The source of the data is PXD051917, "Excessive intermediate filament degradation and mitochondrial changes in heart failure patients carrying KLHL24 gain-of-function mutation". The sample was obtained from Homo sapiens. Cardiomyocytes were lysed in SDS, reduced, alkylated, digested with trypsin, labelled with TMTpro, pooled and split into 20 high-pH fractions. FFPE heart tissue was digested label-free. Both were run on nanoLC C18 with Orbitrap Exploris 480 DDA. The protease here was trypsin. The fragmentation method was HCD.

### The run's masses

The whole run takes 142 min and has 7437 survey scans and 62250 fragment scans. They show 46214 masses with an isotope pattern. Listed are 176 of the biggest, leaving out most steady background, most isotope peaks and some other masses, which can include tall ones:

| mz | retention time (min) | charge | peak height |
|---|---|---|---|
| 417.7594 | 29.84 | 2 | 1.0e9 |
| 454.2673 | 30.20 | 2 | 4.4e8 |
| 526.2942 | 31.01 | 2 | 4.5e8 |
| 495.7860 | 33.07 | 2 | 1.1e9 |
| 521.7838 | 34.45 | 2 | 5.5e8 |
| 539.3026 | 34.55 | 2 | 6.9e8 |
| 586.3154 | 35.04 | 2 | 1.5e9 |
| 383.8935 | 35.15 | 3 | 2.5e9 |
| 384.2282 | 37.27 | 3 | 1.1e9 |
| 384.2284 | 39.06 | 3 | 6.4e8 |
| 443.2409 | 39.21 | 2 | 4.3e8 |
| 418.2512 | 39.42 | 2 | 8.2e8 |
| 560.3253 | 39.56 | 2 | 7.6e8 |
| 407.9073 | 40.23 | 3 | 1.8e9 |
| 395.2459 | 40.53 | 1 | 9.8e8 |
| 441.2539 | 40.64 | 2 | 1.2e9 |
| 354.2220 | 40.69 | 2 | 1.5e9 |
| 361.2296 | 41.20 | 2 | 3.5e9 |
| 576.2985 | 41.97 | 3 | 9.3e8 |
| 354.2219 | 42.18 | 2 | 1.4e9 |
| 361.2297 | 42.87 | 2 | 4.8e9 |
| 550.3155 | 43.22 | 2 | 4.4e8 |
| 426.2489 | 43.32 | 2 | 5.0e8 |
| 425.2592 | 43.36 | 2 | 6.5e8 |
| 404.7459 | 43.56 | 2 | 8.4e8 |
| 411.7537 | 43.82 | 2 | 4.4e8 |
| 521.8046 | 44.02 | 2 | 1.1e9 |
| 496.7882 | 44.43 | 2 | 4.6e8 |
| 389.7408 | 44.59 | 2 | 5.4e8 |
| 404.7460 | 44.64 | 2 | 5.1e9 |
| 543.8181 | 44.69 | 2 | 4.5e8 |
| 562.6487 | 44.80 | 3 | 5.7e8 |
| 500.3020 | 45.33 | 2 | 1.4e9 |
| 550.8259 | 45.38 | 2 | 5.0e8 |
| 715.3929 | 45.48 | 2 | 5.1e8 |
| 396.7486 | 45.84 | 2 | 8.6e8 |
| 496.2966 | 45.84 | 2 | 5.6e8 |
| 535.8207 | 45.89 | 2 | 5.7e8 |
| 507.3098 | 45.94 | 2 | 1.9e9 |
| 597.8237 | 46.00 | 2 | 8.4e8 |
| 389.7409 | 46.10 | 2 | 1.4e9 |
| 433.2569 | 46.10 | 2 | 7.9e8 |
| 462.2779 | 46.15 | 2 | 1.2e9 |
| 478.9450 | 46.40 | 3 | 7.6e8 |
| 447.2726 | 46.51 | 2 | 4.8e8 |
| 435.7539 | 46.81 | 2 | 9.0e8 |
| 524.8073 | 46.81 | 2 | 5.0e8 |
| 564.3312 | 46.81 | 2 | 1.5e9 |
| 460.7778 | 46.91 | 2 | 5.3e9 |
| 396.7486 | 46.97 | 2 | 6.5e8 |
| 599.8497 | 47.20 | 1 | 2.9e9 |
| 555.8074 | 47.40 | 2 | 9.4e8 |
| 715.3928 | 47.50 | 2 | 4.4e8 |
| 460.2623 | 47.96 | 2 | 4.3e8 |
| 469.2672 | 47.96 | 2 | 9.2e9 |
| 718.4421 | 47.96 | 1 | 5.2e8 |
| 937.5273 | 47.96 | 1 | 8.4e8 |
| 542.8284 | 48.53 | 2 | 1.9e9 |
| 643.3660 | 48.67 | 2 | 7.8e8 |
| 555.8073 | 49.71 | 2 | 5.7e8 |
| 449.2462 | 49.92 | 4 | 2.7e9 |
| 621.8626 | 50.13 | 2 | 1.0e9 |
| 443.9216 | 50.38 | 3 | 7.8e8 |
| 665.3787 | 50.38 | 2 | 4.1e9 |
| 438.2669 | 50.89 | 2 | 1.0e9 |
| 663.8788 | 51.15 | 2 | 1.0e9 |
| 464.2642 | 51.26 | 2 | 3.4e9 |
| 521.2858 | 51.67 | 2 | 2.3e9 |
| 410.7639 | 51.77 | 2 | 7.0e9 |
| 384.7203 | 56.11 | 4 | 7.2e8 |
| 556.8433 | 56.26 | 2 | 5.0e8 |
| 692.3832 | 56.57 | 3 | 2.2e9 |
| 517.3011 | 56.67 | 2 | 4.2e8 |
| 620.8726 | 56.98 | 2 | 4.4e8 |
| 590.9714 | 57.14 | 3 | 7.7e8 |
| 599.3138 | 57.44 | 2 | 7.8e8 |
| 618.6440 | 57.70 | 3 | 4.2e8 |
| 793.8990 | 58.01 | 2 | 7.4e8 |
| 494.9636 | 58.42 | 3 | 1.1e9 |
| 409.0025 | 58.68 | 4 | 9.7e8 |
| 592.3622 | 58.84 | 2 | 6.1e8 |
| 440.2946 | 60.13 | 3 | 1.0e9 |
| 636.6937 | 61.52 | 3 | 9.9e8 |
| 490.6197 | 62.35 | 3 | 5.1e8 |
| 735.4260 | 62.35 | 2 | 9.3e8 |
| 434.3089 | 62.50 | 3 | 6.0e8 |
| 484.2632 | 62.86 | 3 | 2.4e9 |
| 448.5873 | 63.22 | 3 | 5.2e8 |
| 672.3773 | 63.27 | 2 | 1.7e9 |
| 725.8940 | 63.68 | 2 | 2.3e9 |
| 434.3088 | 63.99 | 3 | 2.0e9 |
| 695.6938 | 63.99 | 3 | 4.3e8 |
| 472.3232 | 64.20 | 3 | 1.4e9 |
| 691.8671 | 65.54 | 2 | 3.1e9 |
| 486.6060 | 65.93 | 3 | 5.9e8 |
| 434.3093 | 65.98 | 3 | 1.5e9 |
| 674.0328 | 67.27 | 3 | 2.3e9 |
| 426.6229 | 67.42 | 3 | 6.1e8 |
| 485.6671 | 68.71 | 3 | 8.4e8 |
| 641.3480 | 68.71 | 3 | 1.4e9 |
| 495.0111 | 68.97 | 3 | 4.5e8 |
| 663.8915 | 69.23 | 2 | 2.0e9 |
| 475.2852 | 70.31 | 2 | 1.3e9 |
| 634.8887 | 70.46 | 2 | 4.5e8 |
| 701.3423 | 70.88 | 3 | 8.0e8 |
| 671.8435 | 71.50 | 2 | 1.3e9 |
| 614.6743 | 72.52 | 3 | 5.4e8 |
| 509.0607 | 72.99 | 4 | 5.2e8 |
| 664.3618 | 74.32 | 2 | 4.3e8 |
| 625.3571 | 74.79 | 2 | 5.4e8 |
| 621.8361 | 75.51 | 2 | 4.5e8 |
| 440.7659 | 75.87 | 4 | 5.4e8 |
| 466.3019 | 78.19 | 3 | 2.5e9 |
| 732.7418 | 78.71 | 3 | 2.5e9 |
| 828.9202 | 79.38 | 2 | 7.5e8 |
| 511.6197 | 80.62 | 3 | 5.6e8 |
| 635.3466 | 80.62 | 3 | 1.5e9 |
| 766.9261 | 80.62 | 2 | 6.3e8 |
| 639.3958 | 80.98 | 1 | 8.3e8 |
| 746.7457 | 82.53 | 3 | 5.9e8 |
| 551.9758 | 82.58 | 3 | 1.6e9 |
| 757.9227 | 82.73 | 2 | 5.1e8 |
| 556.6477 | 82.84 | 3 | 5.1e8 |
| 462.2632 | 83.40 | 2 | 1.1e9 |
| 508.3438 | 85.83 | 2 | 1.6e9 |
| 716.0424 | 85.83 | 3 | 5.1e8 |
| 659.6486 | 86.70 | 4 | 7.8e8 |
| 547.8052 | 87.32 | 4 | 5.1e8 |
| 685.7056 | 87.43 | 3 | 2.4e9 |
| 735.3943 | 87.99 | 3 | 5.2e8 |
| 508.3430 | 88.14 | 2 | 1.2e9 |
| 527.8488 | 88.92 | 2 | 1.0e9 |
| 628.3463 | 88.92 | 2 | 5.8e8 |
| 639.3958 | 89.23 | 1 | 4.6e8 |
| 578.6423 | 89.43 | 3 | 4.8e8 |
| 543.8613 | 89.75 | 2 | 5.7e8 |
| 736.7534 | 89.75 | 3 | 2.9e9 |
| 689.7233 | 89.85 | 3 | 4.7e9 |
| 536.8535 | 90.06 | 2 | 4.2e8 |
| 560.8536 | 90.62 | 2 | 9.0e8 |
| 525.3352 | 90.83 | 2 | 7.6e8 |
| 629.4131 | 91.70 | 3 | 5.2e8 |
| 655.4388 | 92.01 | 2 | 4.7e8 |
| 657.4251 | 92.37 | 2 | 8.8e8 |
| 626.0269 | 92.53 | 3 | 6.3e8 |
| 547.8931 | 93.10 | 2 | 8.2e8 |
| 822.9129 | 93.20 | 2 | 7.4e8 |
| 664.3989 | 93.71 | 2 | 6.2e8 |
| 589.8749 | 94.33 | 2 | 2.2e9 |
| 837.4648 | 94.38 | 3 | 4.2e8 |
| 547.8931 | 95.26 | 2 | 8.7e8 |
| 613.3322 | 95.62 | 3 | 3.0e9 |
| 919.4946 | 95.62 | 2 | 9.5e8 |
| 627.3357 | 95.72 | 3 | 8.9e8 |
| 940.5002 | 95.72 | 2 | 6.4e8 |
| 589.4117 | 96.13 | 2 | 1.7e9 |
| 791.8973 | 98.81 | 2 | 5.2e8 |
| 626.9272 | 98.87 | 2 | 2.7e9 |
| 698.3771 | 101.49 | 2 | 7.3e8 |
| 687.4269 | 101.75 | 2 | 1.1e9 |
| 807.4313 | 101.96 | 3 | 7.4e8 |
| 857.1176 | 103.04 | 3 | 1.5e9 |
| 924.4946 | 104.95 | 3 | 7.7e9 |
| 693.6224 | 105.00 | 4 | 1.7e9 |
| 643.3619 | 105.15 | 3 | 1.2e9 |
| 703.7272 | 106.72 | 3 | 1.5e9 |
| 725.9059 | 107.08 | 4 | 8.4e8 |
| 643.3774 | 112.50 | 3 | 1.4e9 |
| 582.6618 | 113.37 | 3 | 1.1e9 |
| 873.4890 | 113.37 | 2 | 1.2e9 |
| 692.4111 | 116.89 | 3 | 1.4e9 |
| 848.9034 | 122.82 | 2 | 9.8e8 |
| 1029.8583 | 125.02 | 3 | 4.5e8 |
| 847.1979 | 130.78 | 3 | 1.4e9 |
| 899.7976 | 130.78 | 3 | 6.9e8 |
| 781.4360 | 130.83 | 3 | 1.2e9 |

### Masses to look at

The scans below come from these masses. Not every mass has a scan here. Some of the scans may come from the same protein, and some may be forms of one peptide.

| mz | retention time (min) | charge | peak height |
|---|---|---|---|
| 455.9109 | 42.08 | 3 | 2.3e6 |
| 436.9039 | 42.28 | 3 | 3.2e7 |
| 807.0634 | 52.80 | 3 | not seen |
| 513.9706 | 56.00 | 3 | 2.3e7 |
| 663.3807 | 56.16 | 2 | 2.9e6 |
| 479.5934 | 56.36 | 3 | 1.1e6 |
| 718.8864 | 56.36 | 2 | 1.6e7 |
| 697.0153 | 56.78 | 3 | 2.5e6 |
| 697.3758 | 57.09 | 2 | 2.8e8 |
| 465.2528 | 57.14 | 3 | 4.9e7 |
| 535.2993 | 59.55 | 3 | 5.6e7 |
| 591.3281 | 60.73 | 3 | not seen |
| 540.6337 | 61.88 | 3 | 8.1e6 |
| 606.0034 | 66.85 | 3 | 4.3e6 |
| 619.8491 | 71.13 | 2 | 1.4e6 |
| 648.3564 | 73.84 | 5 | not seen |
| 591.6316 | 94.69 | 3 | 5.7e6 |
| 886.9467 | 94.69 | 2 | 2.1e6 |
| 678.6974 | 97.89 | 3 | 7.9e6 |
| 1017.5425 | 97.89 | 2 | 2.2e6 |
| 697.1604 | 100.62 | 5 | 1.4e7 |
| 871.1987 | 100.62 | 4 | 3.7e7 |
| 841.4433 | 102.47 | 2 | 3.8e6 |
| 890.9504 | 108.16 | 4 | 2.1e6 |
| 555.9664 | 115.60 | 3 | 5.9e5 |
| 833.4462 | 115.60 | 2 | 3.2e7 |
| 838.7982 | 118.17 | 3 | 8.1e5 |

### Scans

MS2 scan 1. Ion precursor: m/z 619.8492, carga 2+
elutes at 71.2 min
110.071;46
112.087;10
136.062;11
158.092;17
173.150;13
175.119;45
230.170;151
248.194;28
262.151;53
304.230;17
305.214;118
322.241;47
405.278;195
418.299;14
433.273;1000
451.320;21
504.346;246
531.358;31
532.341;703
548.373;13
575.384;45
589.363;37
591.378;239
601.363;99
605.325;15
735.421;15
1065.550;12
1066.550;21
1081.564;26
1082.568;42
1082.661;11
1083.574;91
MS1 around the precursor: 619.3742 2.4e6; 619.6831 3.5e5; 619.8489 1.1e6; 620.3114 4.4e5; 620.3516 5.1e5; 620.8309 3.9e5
Ranked matches:
1) (tmtpro)-ISETLESR (prob. 0.90)
Protein: Girdin (CCDC88A, Q3V6T2)
Ions assigned: y(1) +R at 175.119, y(2) +S at 262.151, y(5) +TLE at 605.325, b(1) +(tmtpro)-I at 418.299, b(4) +SET at 735.421, y(1)-NH3 at 158.092, R-NH3 immonium at 112.087, whole tag at 305.214

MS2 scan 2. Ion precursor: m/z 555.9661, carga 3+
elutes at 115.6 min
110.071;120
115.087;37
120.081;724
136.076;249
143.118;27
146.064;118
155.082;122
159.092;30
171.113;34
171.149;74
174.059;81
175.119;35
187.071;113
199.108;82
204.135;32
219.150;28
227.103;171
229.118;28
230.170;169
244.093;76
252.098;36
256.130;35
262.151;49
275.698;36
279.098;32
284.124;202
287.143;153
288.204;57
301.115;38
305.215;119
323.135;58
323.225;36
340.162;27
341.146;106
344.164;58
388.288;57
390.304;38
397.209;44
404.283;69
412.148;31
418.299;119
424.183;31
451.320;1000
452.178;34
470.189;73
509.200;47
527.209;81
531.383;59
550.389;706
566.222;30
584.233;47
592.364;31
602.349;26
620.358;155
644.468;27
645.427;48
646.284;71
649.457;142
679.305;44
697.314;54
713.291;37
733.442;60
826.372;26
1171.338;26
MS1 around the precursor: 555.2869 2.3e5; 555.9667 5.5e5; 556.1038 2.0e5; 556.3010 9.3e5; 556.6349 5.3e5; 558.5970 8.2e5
Ranked matches:
1) (ac)-MLGPEGGEGFVVK(tmtpro) (prob. 0.99)
Protein: Heterogeneous nuclear ribonucleoprotein F (HNRNPF, P52597)
Ions assigned: y(1) +K(tmtpro) at 451.320, y(2) +V at 550.389, y(2)^2+ at 275.698, y(3) +V at 649.457, b(1) +(ac)-M at 174.059, b(2) +L at 287.143, b(3) +G at 344.164, a(1) at 146.064, internal LG-CO at 143.118, internal GP at 155.082, internal LG at 171.113, internal EG at 187.071, internal PE-CO at 199.108, internal PE at 227.103, internal EGG at 244.093, internal GPE at 284.124, internal GGEG at 301.115, internal GPEG at 341.146, internal LGPE at 397.209, internal PEGGE at 470.189, internal PEGGEG at 527.209, F immonium at 120.081, whole tag at 305.215

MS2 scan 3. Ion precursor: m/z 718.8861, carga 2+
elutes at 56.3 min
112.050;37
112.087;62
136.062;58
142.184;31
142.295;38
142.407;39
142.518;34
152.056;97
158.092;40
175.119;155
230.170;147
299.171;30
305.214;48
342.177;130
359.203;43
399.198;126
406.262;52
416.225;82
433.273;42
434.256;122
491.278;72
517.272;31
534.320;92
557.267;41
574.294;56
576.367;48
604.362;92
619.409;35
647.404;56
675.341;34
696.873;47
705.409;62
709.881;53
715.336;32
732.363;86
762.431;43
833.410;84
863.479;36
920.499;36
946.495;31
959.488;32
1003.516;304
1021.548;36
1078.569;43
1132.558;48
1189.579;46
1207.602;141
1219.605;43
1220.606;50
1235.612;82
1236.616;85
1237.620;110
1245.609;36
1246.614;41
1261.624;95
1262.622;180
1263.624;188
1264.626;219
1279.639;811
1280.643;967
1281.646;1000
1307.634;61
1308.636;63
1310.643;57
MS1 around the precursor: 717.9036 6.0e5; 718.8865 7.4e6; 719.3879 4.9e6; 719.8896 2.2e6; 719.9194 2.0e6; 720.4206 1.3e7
Ranked matches:
1) (tmtpro)-EGLTGTGTGPSR (prob. 0.99)
Protein: DnaJ homolog subfamily B member 2 (DNAJB2, P25686)
Ions assigned: y(1) +R at 175.119, y(3) +PS at 359.203, y(4) +G at 416.225, y(5) +T at 517.272, y(6) +G at 574.294, y(7) +T at 675.341, y(8) +G at 732.363, y(9) +T at 833.410, y(10) +L at 946.495, y(11) +G at 1003.516, b(1) +(tmtpro)-E at 434.256, b(2) +G at 491.278, b(3) +L at 604.362, b(4) +T at 705.409, b(5) +G at 762.431, b(6) +T at 863.479, b(7) +G at 920.499, b(8) +T at 1021.548, b(9) +G at 1078.569, y(1)-NH3 at 158.092, y(3)-NH3 at 342.177, y(4)-NH3 at 399.198, y(6)-NH3 at 557.267, y(8)-NH3 at 715.336, a(1) at 406.262, a(3) at 576.367, precursor-H2O^2+ at 709.881, R-NH3 immonium at 112.087, whole tag at 305.214

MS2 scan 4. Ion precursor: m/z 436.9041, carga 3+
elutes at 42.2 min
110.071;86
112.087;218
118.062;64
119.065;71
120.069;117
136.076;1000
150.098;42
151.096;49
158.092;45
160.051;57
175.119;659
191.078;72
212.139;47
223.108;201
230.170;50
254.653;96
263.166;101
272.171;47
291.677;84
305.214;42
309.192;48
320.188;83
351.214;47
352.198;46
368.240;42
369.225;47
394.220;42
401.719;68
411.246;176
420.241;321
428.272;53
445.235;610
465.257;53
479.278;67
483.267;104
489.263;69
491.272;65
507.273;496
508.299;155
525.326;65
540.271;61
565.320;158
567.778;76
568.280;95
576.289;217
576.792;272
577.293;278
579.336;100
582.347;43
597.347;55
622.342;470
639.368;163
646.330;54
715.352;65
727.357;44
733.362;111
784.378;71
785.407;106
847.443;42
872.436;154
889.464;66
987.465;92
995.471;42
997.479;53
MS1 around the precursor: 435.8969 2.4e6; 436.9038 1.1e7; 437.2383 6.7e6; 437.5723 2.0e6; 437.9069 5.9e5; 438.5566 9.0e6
Ranked matches:
1) (tmtpro)-DSYGGPPRR (prob. 0.99)
Protein: RNA-binding motif protein, X chromosome (RBMX, P38159) (or a close relative)
Ions assigned: y(1) +R at 175.119, y(3) +PR at 428.272, y(4) +P at 525.326, y(4)^2+ at 263.166, y(5) +G at 582.347, y(5)^2+ at 291.677, y(6) +G at 639.368, y(6)^2+ at 320.188, y(7)^2+ +Y at 401.719, y(8) +S at 889.464, y(8)^2+ at 445.235, b(1) +(tmtpro)-D at 420.241, b(2) +S at 507.273, b(4) +YG at 727.357, b(5) +G at 784.378, y(1)-NH3 at 158.092, y(3)-NH3 at 411.246, y(4)-NH3 at 508.299, y(4)-NH3^2+ at 254.653, y(5)-NH3 at 565.320, y(6)-NH3 at 622.342, y(7)-NH3 at 785.407, y(8)-NH3 at 872.436, b(2)-H2O at 489.263, a(2) at 479.278, internal PPR at 351.214, R-NH3 immonium at 112.087, Y immonium at 136.076, whole tag at 305.214

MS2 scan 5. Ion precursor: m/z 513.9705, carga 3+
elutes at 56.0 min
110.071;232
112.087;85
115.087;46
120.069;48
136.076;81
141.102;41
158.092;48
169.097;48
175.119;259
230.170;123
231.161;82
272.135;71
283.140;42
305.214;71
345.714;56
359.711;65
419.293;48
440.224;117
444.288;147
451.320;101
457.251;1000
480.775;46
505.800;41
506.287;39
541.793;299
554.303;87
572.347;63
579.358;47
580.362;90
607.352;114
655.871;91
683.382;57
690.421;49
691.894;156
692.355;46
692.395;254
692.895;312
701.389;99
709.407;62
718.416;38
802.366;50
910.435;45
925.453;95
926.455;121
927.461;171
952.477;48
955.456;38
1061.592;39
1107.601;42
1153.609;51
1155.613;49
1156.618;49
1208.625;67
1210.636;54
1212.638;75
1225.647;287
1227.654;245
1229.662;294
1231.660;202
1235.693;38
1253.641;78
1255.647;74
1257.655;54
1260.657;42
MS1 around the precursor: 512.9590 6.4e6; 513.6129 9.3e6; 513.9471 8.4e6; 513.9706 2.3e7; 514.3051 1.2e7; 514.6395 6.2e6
Ranked matches:
1) (tmtpro)-RQELEEK(tmtpro) (prob. 0.90)
Protein: Girdin (CCDC88A, Q3V6T2) (or a close relative)
Ions assigned: y(1) +K(tmtpro) at 451.320, y(2) +E at 580.362, y(3) +E at 709.407, b(1)^2+ +(tmtpro)-R at 231.161, b(3) +QE at 718.416, b(3)^2+ at 359.711, b(5)^2+ +LE at 480.775, b(2)-NH3 at 572.347, b(3)-NH3 at 701.389, a(3) at 690.421, R-NH3 immonium at 112.087, whole tag at 305.214

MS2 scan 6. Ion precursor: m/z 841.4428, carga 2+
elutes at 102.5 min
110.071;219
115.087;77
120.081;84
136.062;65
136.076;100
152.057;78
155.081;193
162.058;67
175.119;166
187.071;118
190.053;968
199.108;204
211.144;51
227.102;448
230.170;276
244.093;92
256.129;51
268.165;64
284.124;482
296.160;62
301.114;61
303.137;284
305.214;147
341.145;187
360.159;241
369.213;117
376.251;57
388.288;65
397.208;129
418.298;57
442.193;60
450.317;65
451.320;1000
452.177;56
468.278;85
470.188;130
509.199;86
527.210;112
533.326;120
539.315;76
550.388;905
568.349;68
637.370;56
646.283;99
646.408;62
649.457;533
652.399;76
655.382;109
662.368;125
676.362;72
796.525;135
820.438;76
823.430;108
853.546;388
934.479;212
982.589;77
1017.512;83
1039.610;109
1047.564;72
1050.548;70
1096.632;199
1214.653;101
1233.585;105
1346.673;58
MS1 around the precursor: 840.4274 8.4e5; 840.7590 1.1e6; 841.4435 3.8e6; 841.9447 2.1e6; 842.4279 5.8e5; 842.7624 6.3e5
Compared with scan 2, the neutral mass is about 15.99 Da heavier. Shared peaks include scan 2's y(1), y(2) and y(3). Moved by the same mass: scan 2's b(1) to 190.053, b(2) to 303.137, b(3) to 360.159.
Ranked matches:
1) (ac)-M(ox)LGPEGGEGFVVK(tmtpro) (prob. 0.99)
Protein: Heterogeneous nuclear ribonucleoprotein F (HNRNPF, P52597)
Ions assigned: y(1) +K(tmtpro) at 451.320, y(2) +V at 550.388, y(3) +V at 649.457, y(4) +F at 796.525, y(5) +G at 853.546, y(6) +E at 982.589, y(7) +G at 1039.610, y(8) +G at 1096.632, b(1) +(ac)-M(ox) at 190.053, b(2) +L at 303.137, b(3) +G at 360.159, b(3)-CH4SO at 296.160, a(1) at 162.058, internal GP at 155.081, internal EG at 187.071, internal PE-CO at 199.108, internal PE at 227.102, internal EGG at 244.093, internal LGP at 268.165, internal GPE at 284.124, internal GGEG at 301.114, internal GPEG at 341.145, internal LGPE at 397.208, internal PEGGE at 470.188, internal PEGGEG at 527.210, F immonium at 120.081, whole tag at 305.214
Likely co-fragmented peptide: (tmtpro)-LDETGNLMISEGHFASETIR (3+), giving y(1) at 175.119, b(2) at 533.326, b(3) at 662.368, y(6) at 676.362, b(5) at 820.438, y(7) at 823.430, b(6) at 934.479, y(9) at 1017.512, b(7) at 1047.564, y(11) at 1233.585, y(12) at 1346.673

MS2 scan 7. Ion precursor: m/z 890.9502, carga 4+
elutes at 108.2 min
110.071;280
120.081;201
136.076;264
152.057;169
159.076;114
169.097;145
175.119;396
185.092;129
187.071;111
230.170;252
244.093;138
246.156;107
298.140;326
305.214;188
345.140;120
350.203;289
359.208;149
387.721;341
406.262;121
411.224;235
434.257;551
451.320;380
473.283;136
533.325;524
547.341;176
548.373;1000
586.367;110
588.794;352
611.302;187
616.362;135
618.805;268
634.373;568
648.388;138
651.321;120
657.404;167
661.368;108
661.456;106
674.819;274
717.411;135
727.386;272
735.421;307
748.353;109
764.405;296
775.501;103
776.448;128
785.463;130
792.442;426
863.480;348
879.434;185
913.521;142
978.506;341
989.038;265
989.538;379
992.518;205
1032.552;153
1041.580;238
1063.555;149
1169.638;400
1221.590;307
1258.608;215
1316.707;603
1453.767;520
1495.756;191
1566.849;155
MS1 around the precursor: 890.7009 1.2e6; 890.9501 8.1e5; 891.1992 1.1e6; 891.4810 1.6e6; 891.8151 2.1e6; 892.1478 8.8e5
Ranked matches:
1) (tmtpro)-EVTTGADSNGEMSPAELLHFQQQQALQVAR at M+1 (prob. 0.98)
Protein: Forkhead box protein P4 (FOXP4, Q8IVH2)
Ions assigned: y(1) +R at 175.119, y(2) +A at 246.156, y(4) +QV at 473.283, y(5) +L at 586.367, y(6) +A at 657.404, y(7) +Q at 785.463, y(8) +Q at 913.521, y(9) +Q at 1041.580, y(10) +Q at 1169.638, y(11) +F at 1316.707, y(12) +H at 1453.767, y(12)^2+ at 727.386, y(13) +L at 1566.849, y(17)^2+ at 989.038, y(18)^2+ +S at 1032.552, b(1) +(tmtpro)-E at 434.257, b(2) +V at 533.325, b(3) +T at 634.373, b(4) +T at 735.421, b(5) +G at 792.442, b(6) +A at 863.480, b(7) +D at 978.506, b(3)-H2O at 616.362, b(4)-H2O at 717.411, a(1) at 406.262, internal TG at 159.076, internal PA at 169.097, internal SP at 185.092, internal AD at 187.071, internal GAD at 244.093, internal PAE at 298.140, internal TGAD at 345.140, internal PAEL at 411.224, internal PAELLH at 661.368, H immonium at 110.071, F immonium at 120.081, whole tag at 305.214, y(17)^2+ 13C at 989.538

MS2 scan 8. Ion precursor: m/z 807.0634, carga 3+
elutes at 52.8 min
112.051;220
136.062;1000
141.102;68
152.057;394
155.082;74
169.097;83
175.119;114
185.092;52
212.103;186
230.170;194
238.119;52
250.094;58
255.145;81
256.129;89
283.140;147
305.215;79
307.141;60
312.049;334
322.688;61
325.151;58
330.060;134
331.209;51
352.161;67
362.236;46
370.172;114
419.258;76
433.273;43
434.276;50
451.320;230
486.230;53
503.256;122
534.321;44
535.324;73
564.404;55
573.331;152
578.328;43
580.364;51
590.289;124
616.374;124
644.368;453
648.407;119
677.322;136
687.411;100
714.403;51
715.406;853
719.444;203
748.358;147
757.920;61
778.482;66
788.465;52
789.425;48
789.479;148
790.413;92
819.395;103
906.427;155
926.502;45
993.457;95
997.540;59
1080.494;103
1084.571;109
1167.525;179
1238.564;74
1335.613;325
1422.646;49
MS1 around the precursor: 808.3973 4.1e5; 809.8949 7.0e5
Ranked matches:
1) (tmtpro)-GGPGAAPGGASPASSSSAASSPSSGR (prob. 0.99)
Protein: Krueppel-like factor 16 (KLF16, Q9BXK1)
Ions assigned: y(1) +R at 175.119, y(5) at 503.256, y(6) +S at 590.289, y(7) +S at 677.322, y(8) +A at 748.358, y(9) +A at 819.395, y(10) +S at 906.427, y(11) +S at 993.457, y(12) +S at 1080.494, y(13) +S at 1167.525, y(14) +A at 1238.564, y(15) +P at 1335.613, y(16) +S at 1422.646, b(1) +(tmtpro)-G at 362.236, b(2) +G at 419.258, b(4) +PG at 573.331, b(5) +A at 644.368, b(6) +A at 715.406, b(9) +PGG at 926.502, b(10) +A at 997.540, b(11) +S at 1084.571, y(5)-NH3 at 486.230, a(5) at 616.374, a(6) at 687.411, internal AP-CO at 141.102, internal GP at 155.082, internal AP at 169.097, internal SP at 185.092, internal GPG at 212.103, internal ASP-H2O at 238.119, internal ASP at 256.129, internal GPGA at 283.140, internal PGGAS at 370.172, whole tag at 305.215

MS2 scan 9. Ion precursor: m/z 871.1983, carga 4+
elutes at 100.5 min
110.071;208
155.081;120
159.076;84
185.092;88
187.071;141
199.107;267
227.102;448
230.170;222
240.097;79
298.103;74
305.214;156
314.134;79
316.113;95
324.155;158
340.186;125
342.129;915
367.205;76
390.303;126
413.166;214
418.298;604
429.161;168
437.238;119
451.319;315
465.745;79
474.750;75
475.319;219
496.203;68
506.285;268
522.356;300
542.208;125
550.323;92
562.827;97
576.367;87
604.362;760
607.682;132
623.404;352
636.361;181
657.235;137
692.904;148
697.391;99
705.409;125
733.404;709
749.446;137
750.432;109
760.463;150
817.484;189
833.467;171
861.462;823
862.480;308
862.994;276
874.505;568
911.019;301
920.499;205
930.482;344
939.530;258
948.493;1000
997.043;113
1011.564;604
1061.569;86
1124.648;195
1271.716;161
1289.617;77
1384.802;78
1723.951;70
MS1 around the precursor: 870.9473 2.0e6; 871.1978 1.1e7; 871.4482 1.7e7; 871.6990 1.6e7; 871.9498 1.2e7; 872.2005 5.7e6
Ranked matches:
1) (tmtpro)-IGEEQSPEDAEDGPPELLFIHGGHTAK(tmtpro) (prob. 0.99)
Protein: Histone-binding protein RBBP4 (RBBP4, Q09028)
Ions assigned: y(1) +K(tmtpro) at 451.319, y(2) +A at 522.356, y(3) +T at 623.404, y(4) +H at 760.463, y(5) +G at 817.484, y(6) +G at 874.505, y(7) +H at 1011.564, y(7)^2+ at 506.285, y(8) +I at 1124.648, y(8)^2+ at 562.827, y(9) +F at 1271.716, y(9)^2+ at 636.361, y(10) +L at 1384.802, y(10)^2+ at 692.904, y(11)^2+ +L at 749.446, y(14)^2+ +PPE at 911.019, y(14)^3+ at 607.682, y(15)^2+ +G at 939.530, y(16)^2+ +D at 997.043, y(17)^2+ +E at 1061.569, b(1) +(tmtpro)-I at 418.298, b(2) +G at 475.319, b(3) +E at 604.362, b(4) +E at 733.404, b(5) +Q at 861.462, b(6) +S at 948.493, b(9) +PED at 1289.617, b(6)-H2O at 930.482, a(1) at 390.303, a(3) at 576.367, a(4) at 705.409, a(5) at 833.467, a(6) at 920.499, internal GP at 155.081, internal GE-CO at 159.076, internal SP at 185.092, internal GE at 187.071, internal PE-CO at 199.107, internal PE at 227.102, internal GEE-H2O at 298.103, internal SPE at 314.134, internal GEE at 316.113, internal PPE at 324.155, internal PEL at 340.186, internal PED at 342.129, internal PEDA at 413.166, internal SPED at 429.161, internal PPEL at 437.238, internal PEDAE at 542.208, internal PPELL at 550.323, internal PEDAED at 657.235, internal PPELLF at 697.391, H immonium at 110.071, whole tag at 305.214

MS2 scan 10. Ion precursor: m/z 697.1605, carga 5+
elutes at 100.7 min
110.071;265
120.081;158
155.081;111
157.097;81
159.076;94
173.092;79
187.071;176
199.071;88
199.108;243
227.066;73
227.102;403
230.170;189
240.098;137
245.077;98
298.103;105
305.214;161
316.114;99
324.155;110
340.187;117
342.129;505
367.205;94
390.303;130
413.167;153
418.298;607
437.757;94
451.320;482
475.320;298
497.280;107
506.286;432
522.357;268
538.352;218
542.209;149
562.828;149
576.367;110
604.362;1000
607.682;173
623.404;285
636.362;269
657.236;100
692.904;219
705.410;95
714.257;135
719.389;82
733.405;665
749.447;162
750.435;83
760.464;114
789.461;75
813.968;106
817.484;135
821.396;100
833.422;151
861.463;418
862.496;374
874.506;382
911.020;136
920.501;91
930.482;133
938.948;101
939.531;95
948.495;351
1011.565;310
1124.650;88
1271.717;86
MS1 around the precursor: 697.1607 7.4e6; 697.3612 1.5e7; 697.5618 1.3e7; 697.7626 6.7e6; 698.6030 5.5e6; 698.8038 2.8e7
The same neutral mass as scan 9, in a different charge state and at about the same time. Recurring here: that scan's y(8)^2+, y(9), y(9)^2+, y(10)^2+, y(11)^2+, y(14)^2+, y(14)^3+ and y(15)^2+.
Ranked matches:
1) (tmtpro)-IGEEQSPEDAEDGPPELLFIHGGHTAK(tmtpro) (prob. 0.99)
Protein: Histone-binding protein RBBP4 (RBBP4, Q09028)
Ions assigned: y(1) +K(tmtpro) at 451.320, y(2) +A at 522.357, y(3) +T at 623.404, y(4) +H at 760.464, y(5) +G at 817.484, y(6) +G at 874.506, y(6)^2+ at 437.757, y(7) +H at 1011.565, y(7)^2+ at 506.286, y(8) +I at 1124.650, y(8)^2+ at 562.828, y(9) +F at 1271.717, y(9)^2+ at 636.362, y(10)^2+ +L at 692.904, y(11)^2+ +L at 749.447, y(12)^2+ +E at 813.968, y(13)^2+ +P at 862.496, y(14)^2+ +P at 911.020, y(14)^3+ at 607.682, y(15)^2+ +G at 939.531, b(1) +(tmtpro)-I at 418.298, b(2) +G at 475.320, b(3) +E at 604.362, b(4) +E at 733.405, b(5) +Q at 861.463, b(6) +S at 948.495, y(7)-H2O^2+ at 497.280, b(6)-H2O at 930.482, a(1) at 390.303, a(3) at 576.367, a(4) at 705.410, a(6) at 920.501, internal GP at 155.081, internal GE-CO at 159.076, internal TA at 173.092, internal GE at 187.071, internal PE-CO at 199.108, internal ED-H2O at 227.066, internal PE at 227.102, internal ED at 245.077, internal GEE-H2O at 298.103, internal GEE at 316.114, internal PPE at 324.155, internal PEL at 340.187, internal PED at 342.129, internal PEDA at 413.167, internal PEDAE at 542.209, internal PEDAED at 657.236, H immonium at 110.071, F immonium at 120.081, whole tag at 305.214

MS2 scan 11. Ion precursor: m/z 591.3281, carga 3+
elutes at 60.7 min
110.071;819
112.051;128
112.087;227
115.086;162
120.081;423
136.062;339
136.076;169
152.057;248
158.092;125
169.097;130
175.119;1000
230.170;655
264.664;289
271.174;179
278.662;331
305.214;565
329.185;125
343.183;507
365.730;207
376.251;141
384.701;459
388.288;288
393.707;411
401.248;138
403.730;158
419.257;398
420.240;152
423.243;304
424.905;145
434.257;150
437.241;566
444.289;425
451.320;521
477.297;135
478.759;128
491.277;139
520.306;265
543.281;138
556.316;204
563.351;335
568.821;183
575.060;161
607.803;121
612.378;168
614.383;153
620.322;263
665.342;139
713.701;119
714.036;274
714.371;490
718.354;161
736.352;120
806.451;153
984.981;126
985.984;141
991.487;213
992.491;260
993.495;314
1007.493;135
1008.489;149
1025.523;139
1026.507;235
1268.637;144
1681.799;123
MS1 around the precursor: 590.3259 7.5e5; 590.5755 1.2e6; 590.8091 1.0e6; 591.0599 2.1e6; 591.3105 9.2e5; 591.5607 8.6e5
Ranked matches:
1) (tmtpro)-NHETVAAEYK(tmtpro) at M+2 (prob. 0.99)
Protein: Girdin (CCDC88A, Q3V6T2)
Ions assigned: y(1) +K(tmtpro) at 451.320, y(2) +Y at 614.383, b(1) +(tmtpro)-N at 419.257, b(2) +H at 556.316, b(2)^2+ at 278.662, b(3)^2+ +E at 343.183, b(4)^2+ +T at 393.707, b(6)^2+ +VA at 478.759, b(4)-H2O^2+ at 384.701, H immonium at 110.071, Y immonium at 136.076, whole tag at 305.214

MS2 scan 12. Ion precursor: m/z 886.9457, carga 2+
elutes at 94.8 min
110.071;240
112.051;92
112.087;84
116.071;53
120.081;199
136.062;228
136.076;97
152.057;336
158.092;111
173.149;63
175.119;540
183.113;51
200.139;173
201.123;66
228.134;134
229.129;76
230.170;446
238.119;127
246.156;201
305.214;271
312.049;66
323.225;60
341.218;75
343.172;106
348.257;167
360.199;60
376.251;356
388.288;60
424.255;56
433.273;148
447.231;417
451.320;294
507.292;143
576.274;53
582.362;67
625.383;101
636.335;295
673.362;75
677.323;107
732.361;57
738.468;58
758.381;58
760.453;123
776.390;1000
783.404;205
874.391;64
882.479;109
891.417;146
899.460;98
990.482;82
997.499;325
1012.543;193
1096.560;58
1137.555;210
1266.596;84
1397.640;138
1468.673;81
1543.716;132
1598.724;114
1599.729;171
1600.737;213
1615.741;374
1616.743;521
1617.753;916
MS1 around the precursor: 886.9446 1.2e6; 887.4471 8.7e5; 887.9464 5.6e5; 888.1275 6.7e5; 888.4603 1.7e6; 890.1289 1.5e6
Ranked matches:
1) (tmtpro)-AMEFVDVTESNAR (prob. 0.99)
Protein: Glutamine amidotransferase-like class 1 domain-containing protein 1 (GATD1, Q8NB37)
Ions assigned: y(1) +R at 175.119, y(2) +A at 246.156, y(3) +N at 360.199, y(4) +S at 447.231, y(5) +E at 576.274, y(6) +T at 677.323, y(7) +V at 776.390, y(8) +D at 891.417, y(9) +V at 990.482, y(10) +F at 1137.555, y(11) +E at 1266.596, y(12) +M at 1397.640, b(1) +(tmtpro)-A at 376.251, b(2) +M at 507.292, b(3) +E at 636.335, b(4) +F at 783.404, b(5) +V at 882.479, b(6) +D at 997.499, b(7) +V at 1096.560, y(1)-NH3 at 158.092, y(2)-NH3 at 229.129, y(3)-NH3 at 343.172, y(7)-H2O at 758.381, y(8)-NH3 at 874.391, a(1) at 348.257, internal VT-H2O at 183.113, internal VT at 201.123, R-NH3 immonium at 112.087, F immonium at 120.081, whole tag at 305.214

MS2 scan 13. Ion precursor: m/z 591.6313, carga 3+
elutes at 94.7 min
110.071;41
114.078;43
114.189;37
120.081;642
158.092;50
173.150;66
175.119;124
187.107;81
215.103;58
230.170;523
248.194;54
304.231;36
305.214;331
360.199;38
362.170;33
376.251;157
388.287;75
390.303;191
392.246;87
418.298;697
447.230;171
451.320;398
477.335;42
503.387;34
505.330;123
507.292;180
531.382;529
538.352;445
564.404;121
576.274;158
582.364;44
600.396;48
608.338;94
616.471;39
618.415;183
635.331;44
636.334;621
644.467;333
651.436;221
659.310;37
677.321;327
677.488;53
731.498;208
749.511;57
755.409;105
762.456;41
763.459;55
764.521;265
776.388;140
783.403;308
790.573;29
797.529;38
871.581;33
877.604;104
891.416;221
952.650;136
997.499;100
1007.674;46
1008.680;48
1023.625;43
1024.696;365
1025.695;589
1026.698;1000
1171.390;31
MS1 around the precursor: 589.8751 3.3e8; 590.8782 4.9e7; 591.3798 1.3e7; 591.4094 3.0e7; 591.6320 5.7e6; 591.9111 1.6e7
The same neutral mass as scan 12, at another charge and at about the same time. Shared peaks include that scan's b(6), y(1), y(3), y(4), y(5), y(6), y(7) and y(8).
Ranked matches:
1) (tmtpro)-AMEFVDVTESNAR (prob. 0.99)
Protein: Glutamine amidotransferase-like class 1 domain-containing protein 1 (GATD1, Q8NB37)
Ions assigned: y(1) +R at 175.119, y(3) +NA at 360.199, y(4) +S at 447.230, y(5) +E at 576.274, y(6) +T at 677.321, y(7) +V at 776.388, y(8) +D at 891.416, b(1) +(tmtpro)-A at 376.251, b(2) +M at 507.292, b(3) +E at 636.334, b(4) +F at 783.403, b(6) +VD at 997.499, y(1)-NH3 at 158.092, y(6)-H2O at 659.310, a(3) at 608.338, a(4) at 755.409, internal FVD at 362.170, F immonium at 120.081, whole tag at 305.214

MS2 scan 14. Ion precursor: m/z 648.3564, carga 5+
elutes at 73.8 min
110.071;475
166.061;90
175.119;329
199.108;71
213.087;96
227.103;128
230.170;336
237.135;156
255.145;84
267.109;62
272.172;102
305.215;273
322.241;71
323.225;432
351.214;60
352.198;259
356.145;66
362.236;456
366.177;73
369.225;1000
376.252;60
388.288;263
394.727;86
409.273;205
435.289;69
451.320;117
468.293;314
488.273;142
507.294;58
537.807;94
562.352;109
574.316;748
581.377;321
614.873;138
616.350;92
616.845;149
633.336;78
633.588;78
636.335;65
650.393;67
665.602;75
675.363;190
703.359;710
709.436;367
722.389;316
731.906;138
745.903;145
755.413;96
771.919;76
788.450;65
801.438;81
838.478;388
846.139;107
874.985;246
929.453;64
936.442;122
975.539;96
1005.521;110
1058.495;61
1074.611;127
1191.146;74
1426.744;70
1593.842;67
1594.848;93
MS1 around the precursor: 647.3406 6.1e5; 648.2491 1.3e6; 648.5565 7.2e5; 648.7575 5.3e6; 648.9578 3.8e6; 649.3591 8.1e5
Ranked matches: unknown

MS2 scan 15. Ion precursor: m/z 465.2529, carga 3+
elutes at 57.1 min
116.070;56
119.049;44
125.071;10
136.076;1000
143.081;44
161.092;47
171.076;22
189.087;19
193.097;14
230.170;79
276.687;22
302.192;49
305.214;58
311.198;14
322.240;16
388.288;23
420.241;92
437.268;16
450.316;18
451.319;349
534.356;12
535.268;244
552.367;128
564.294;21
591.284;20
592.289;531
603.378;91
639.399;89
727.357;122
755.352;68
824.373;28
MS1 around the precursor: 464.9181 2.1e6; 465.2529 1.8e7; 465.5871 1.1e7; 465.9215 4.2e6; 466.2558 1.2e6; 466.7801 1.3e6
Ranked matches:
1) (tmtpro)-DDGYSTK(tmtpro) (prob. 0.99)
Protein: RNA-binding motif protein, X chromosome (RBMX, P38159) (or a close relative)
Ions assigned: y(1) +K(tmtpro) at 451.319, y(2) +T at 552.367, y(2)^2+ at 276.687, y(3) +S at 639.399, b(1) +(tmtpro)-D at 420.241, b(2) +D at 535.268, b(3) +G at 592.289, b(4) +Y at 755.352, y(2)-H2O at 534.356, y(3)-H2O^2+ at 311.198, b(5)-H2O at 824.373, a(3) at 564.294, a(4) at 727.357, internal ST-CO at 161.092, internal ST-H2O at 171.076, internal ST at 189.087, Y immonium at 136.076, whole tag at 305.214

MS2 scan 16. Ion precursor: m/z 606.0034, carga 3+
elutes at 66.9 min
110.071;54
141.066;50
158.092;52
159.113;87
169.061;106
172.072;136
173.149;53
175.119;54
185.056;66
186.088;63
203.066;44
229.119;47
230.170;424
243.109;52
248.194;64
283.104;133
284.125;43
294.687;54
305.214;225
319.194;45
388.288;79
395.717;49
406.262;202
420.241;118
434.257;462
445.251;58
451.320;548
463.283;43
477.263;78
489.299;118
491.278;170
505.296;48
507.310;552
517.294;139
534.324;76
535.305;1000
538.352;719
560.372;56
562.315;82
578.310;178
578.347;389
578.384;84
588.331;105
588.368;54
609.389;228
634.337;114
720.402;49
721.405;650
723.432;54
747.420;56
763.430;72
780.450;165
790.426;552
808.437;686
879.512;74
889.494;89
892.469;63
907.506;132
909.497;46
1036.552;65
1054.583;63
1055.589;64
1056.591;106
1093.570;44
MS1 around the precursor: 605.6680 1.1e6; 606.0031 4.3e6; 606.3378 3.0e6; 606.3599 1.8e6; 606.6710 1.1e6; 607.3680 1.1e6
Ranked matches:
1) (tmtpro)-TTVDSVEGNASK(tmtpro) (prob. 0.99)
Protein: Girdin (CCDC88A, Q3V6T2)
Ions assigned: y(1) +K(tmtpro) at 451.320, y(2) +S at 538.352, y(3) +A at 609.389, y(4) +N at 723.432, y(5) +G at 780.450, y(6) +E at 909.497, b(1) +(tmtpro)-T at 406.262, b(2) +T at 507.310, b(4) +VD at 721.405, b(5) +S at 808.437, b(6) +V at 907.506, b(7) +E at 1036.552, b(8) +G at 1093.570, y(5)-NH3 at 763.430, y(6)-NH3 at 892.469, b(2)-H2O at 489.299, b(3)-H2O at 588.368, b(5)-H2O at 790.426, b(6)-H2O at 889.494, a(3) at 578.384, a(6) at 879.512, internal NA-CO at 158.092, internal GN at 172.072, internal DS-H2O at 185.056, internal NA at 186.088, internal DS at 203.066, internal VE at 229.119, internal GNA at 243.109, whole tag at 305.214

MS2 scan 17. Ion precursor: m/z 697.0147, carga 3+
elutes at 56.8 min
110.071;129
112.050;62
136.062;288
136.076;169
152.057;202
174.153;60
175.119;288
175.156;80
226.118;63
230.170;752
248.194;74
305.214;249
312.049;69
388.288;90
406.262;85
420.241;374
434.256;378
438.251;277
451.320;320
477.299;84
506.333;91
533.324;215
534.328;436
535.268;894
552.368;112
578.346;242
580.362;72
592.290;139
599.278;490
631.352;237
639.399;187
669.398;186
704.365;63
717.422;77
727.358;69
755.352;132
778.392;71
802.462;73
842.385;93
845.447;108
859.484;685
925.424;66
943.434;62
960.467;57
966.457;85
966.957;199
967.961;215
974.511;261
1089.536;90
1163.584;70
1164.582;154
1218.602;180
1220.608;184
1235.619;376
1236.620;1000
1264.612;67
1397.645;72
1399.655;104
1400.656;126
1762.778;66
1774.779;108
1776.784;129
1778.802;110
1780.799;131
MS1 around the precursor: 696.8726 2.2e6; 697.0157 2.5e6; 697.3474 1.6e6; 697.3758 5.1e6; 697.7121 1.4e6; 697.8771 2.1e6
Relative to scan 15, this peptide measures about 695.29 Da heavier. Shared peaks include that scan's b(1), b(2), b(3) and b(4).
Ranked matches:
1) (tmtpro)-DDGYSTK(tmtpro)DSYSSR (prob. 0.99)
Protein: RNA-binding motif protein, X chromosome (RBMX, P38159) (or a close relative)
Ions assigned: y(1) +R at 175.119, y(5) at 599.278, b(1) +(tmtpro)-D at 420.241, b(2) +D at 535.268, b(3) +G at 592.290, b(4) +Y at 755.352, b(5) +S at 842.385, b(6) +T at 943.434, b(6)-H2O at 925.424, a(4) at 727.358, Y immonium at 136.076, whole tag at 305.214

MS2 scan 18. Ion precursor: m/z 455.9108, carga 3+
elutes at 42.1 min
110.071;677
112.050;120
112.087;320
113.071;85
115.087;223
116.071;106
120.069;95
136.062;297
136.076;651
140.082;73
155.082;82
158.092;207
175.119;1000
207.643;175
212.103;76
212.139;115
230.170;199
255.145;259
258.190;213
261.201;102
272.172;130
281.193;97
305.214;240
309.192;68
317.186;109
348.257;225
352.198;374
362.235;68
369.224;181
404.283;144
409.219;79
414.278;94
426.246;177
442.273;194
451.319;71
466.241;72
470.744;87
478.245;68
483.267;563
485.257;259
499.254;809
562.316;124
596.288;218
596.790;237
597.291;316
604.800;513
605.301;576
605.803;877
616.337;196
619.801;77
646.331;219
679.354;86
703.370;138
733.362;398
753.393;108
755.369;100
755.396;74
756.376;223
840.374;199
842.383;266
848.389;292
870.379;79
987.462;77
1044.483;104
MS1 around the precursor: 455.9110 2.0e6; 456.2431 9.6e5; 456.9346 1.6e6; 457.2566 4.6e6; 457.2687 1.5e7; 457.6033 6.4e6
Ranked matches:
1) (tmtpro)-GRDSYGGPPR (prob. 0.99)
Protein: RNA-binding motif protein, X chromosome (RBMX, P38159) (or a close relative)
Ions assigned: y(1) +R at 175.119, y(2) +P at 272.172, y(3) +P at 369.224, y(4) +G at 426.246, y(5) +G at 483.267, y(6) +Y at 646.331, y(7) +S at 733.362, y(8) +D at 848.389, b(1) +(tmtpro)-G at 362.235, b(3)^2+ +RD at 317.186, b(6)^2+ +SYG at 470.744, b(7)^2+ +G at 499.254, y(1)-NH3 at 158.092, y(2)-NH3 at 255.145, y(3)-NH3 at 352.198, y(4)-NH3 at 409.219, y(5)-NH3 at 466.241, y(9)-NH3 at 987.462, b(3)-NH3 at 616.337, b(4)-NH3 at 703.370, internal GP at 155.082, internal GGP at 212.103, R-NH3 immonium at 112.087, Y immonium at 136.076, whole tag at 305.214

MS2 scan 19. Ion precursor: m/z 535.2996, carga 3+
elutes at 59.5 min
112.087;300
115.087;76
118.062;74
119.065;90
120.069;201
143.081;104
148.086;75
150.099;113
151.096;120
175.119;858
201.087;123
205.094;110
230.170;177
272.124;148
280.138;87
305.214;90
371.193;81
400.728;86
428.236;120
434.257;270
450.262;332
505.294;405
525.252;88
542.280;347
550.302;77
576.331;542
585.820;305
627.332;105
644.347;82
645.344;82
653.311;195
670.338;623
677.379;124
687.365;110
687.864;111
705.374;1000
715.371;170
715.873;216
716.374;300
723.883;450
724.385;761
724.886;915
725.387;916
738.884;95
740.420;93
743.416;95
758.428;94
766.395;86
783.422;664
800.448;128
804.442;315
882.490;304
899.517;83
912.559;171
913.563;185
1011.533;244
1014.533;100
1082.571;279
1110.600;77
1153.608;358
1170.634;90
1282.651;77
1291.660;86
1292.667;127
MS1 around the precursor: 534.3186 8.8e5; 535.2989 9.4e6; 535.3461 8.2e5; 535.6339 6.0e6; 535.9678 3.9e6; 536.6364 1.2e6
Ranked matches:
1) (tmtpro)-EAAEVLQNNRR (prob. 0.99)
Protein: NEDD8-conjugating enzyme Ubc12 (UBE2M, P61081)
Ions assigned: y(1) +R at 175.119, y(5) at 687.365, y(6) +L at 800.448, y(6)^2+ at 400.728, y(7) +V at 899.517, y(7)^2+ at 450.262, y(9)^2+ +AE at 550.302, y(10) +A at 1170.634, y(10)^2+ at 585.820, b(1) +(tmtpro)-E at 434.257, b(2) +A at 505.294, b(3) +A at 576.331, b(4) +E at 705.374, b(5) +V at 804.442, y(3)-NH3 at 428.236, y(4)-NH3 at 542.280, y(5)-NH3 at 670.338, y(6)-NH3 at 783.422, y(7)-NH3 at 882.490, y(8)-NH3 at 1011.533, y(9)-NH3 at 1082.571, y(10)-NH3 at 1153.608, a(4) at 677.379, internal AA-CO at 115.087, internal AA at 143.081, internal AE at 201.087, internal AAE at 272.124, internal AAEV at 371.193, R-NH3 immonium at 112.087, whole tag at 305.214

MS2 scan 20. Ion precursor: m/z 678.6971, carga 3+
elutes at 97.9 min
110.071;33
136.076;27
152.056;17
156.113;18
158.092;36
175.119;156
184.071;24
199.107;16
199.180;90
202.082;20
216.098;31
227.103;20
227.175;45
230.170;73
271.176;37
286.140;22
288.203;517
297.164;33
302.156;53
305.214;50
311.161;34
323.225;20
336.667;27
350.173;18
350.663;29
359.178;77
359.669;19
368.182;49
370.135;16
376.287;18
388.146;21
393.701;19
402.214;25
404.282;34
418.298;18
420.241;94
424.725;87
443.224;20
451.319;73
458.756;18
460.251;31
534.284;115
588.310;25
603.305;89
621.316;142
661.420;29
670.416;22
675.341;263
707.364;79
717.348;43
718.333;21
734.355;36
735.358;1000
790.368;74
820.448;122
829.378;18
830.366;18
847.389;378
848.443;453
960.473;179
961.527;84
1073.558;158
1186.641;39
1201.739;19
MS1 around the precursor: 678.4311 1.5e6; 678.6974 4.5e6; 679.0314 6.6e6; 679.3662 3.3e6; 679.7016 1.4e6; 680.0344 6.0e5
Ranked matches:
1) (tmtpro)-DNSNIILLGDSQGDLR (prob. 0.99)
Protein: Cytosolic 5'-nucleotidase 3A (NT5C3A, Q9H0P0)
Ions assigned: y(1) +R at 175.119, y(2) +L at 288.203, y(4) +GD at 460.251, y(5) +Q at 588.310, y(6) +S at 675.341, y(7) +D at 790.368, y(8) +G at 847.389, y(9) +L at 960.473, y(10) +L at 1073.558, y(11) +I at 1186.641, b(1) +(tmtpro)-D at 420.241, b(2) +N at 534.284, b(3) +S at 621.316, b(4) +N at 735.358, b(5) +I at 848.443, b(6) +I at 961.527, y(1)-NH3 at 158.092, y(2)-NH3 at 271.176, y(4)-NH3 at 443.224, y(8)-H2O at 829.378, y(8)-NH3 at 830.366, b(3)-H2O at 603.305, b(4)-H2O at 717.348, b(4)-NH3 at 718.333, a(4) at 707.364, a(5) at 820.448, internal NS-H2O at 184.071, internal II-CO at 199.180, internal NS at 202.082, internal SQ at 216.098, internal II at 227.175, internal LGD at 286.140, internal GDSQ at 388.146, whole tag at 305.214

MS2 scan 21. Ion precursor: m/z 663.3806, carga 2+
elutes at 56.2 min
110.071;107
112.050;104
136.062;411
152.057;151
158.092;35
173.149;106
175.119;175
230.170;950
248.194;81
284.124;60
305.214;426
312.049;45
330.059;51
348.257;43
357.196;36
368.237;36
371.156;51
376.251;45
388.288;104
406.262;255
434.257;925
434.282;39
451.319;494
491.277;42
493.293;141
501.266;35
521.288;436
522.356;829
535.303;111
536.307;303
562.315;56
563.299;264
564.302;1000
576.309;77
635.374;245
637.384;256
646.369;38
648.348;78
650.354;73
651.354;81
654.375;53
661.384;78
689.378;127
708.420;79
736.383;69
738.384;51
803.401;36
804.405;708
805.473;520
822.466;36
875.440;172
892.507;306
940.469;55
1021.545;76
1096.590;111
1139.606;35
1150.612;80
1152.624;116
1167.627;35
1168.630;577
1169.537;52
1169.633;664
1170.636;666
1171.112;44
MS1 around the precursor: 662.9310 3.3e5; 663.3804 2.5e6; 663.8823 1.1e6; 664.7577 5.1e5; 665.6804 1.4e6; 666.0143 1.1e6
Ranked matches:
1) (tmtpro)-ESPADAK(tmtpro) (prob. 0.99)
Protein: RNA-binding motif protein, X chromosome (RBMX, P38159) (or a close relative)
Ions assigned: y(1) +K(tmtpro) at 451.319, y(2) +A at 522.356, y(3) +D at 637.384, y(4) +A at 708.420, y(5) +P at 805.473, y(6) +S at 892.507, b(1) +(tmtpro)-E at 434.257, b(2) +S at 521.288, b(4) +PA at 689.378, b(5) +D at 804.405, b(6) +A at 875.440, a(1) at 406.262, a(2) at 493.293, a(4) at 661.384, precursor-H2O^2+ at 654.375, internal PAD at 284.124, internal SPAD at 371.156, whole tag at 305.214

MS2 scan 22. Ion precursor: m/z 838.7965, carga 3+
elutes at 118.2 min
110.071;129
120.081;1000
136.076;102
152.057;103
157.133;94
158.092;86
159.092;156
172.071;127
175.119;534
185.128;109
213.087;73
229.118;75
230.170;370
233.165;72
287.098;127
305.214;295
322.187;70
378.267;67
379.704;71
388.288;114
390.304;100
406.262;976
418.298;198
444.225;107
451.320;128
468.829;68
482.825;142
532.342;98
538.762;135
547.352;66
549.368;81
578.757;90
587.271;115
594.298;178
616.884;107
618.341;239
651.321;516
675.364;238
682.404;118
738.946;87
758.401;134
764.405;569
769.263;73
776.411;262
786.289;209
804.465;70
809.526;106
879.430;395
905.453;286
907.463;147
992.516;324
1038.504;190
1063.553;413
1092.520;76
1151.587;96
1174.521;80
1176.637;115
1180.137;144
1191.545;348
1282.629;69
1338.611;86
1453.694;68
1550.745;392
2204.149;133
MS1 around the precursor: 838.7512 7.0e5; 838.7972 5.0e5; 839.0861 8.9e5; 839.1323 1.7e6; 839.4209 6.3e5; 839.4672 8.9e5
Ranked matches:
1) (tmtpro)-INK(tmtpro)PGNMIMAFSNLAER (prob. 0.99)
Protein: Ubiquitin conjugation factor E4 A (UBE4A, Q14139)
Ions assigned: y(1) +R at 175.119, y(8) at 907.463, y(9) +M at 1038.504, y(10) +I at 1151.587, y(11) +M at 1282.629, y(13) +GN at 1453.694, y(14) +P at 1550.745, b(1) +(tmtpro)-I at 418.298, b(2) +N at 532.342, b(3)^2+ +K(tmtpro) at 482.825, b(6)^2+ +PGN at 616.884, b(7)^2+ +M at 682.404, b(8)^2+ +I at 738.946, b(9)^2+ +M at 804.465, y(1)-NH3 at 158.092, a(1) at 390.304, F immonium at 120.081, whole tag at 305.214
Likely co-fragmented peptide: (tmtpro)-TPDGTENGDFLALDLGGTNFR (3+), giving y(2) at 322.187, y(5) at 594.298, b(3) at 618.341, y(6) at 651.321, b(4) at 675.364, y(7) at 764.405, b(5) at 776.411, y(8) at 879.430, b(6) at 905.453, y(9) at 992.516, y(10) at 1063.553, y(11) at 1176.637, b(9) at 1191.545, b(10) at 1338.611

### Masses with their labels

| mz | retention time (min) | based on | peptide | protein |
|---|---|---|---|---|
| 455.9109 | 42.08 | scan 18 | (tmtpro)-GRDSYGGPPR | RBMX (or a close relative) |
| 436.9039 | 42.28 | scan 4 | (tmtpro)-DSYGGPPRR | RBMX (or a close relative) |
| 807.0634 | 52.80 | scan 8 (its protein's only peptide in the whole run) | (tmtpro)-GGPGAAPGGASPASSSSAASSPSSGR | KLF16 (rests on one peptide) |
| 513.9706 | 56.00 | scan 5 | (tmtpro)-RQELEEK(tmtpro) | CCDC88A (or a close relative) |
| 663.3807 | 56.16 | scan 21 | (tmtpro)-ESPADAK(tmtpro) | RBMX (or a close relative) |
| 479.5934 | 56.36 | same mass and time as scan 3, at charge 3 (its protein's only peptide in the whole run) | (tmtpro)-EGLTGTGTGPSR | DNAJB2 (rests on one peptide) |
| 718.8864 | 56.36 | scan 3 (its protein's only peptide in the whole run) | (tmtpro)-EGLTGTGTGPSR | DNAJB2 (rests on one peptide) |
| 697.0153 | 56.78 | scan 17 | (tmtpro)-DDGYSTK(tmtpro)DSYSSR | RBMX (or a close relative) |
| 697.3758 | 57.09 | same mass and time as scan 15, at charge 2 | (tmtpro)-DDGYSTK(tmtpro) | RBMX (or a close relative) |
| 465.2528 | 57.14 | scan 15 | (tmtpro)-DDGYSTK(tmtpro) | RBMX (or a close relative) |
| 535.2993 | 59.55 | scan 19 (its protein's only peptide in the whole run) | (tmtpro)-EAAEVLQNNRR | UBE2M (rests on one peptide) |
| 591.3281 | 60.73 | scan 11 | (tmtpro)-NHETVAAEYK(tmtpro) at M+2 | CCDC88A |
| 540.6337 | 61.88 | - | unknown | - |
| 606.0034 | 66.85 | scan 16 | (tmtpro)-TTVDSVEGNASK(tmtpro) | CCDC88A |
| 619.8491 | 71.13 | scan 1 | (tmtpro)-ISETLESR | CCDC88A |
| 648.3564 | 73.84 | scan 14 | unknown | - |
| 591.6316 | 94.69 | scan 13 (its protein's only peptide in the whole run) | (tmtpro)-AMEFVDVTESNAR | GATD1 (rests on one peptide) |
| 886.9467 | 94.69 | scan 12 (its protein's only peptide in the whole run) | (tmtpro)-AMEFVDVTESNAR | GATD1 (rests on one peptide) |
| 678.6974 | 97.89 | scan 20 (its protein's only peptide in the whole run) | (tmtpro)-DNSNIILLGDSQGDLR | NT5C3A (rests on one peptide) |
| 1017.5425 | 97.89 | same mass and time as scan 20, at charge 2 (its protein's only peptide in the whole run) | (tmtpro)-DNSNIILLGDSQGDLR | NT5C3A (rests on one peptide) |
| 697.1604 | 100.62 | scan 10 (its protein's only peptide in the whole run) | (tmtpro)-IGEEQSPEDAEDGPPELLFIHGGHTAK(tmtpro) | RBBP4 (rests on one peptide) |
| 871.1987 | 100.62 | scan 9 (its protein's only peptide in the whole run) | (tmtpro)-IGEEQSPEDAEDGPPELLFIHGGHTAK(tmtpro) | RBBP4 (rests on one peptide) |
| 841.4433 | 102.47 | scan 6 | (ac)-M(ox)LGPEGGEGFVVK(tmtpro) | HNRNPF |
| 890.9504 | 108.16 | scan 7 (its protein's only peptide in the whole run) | (tmtpro)-EVTTGADSNGEMSPAELLHFQQQQALQVAR at M+1 | FOXP4 (rests on one peptide) |
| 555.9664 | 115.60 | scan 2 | (ac)-MLGPEGGEGFVVK(tmtpro) | HNRNPF |
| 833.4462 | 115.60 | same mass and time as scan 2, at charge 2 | (ac)-MLGPEGGEGFVVK(tmtpro) | HNRNPF |
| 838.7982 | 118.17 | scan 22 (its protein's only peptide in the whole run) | (tmtpro)-INK(tmtpro)PGNMIMAFSNLAER | UBE4A (rests on one peptide) |

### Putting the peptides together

- Scans 1, 5, 11 and 16: 4 peptides of Girdin (CCDC88A, Q3V6T2). These scans cover residues 264-270, 481-492, 1232-1241 and 1660-1667 of its 1871 residues. 1 of the peptides could also come from a close relative.
- Scans 4, 15, 17, 18 and 21: 5 peptides of RNA-binding motif protein, X chromosome (RBMX, P38159). These scans cover residues 57-63, 186-196 and 211-223 of its 391 residues. Each could also come from a close relative.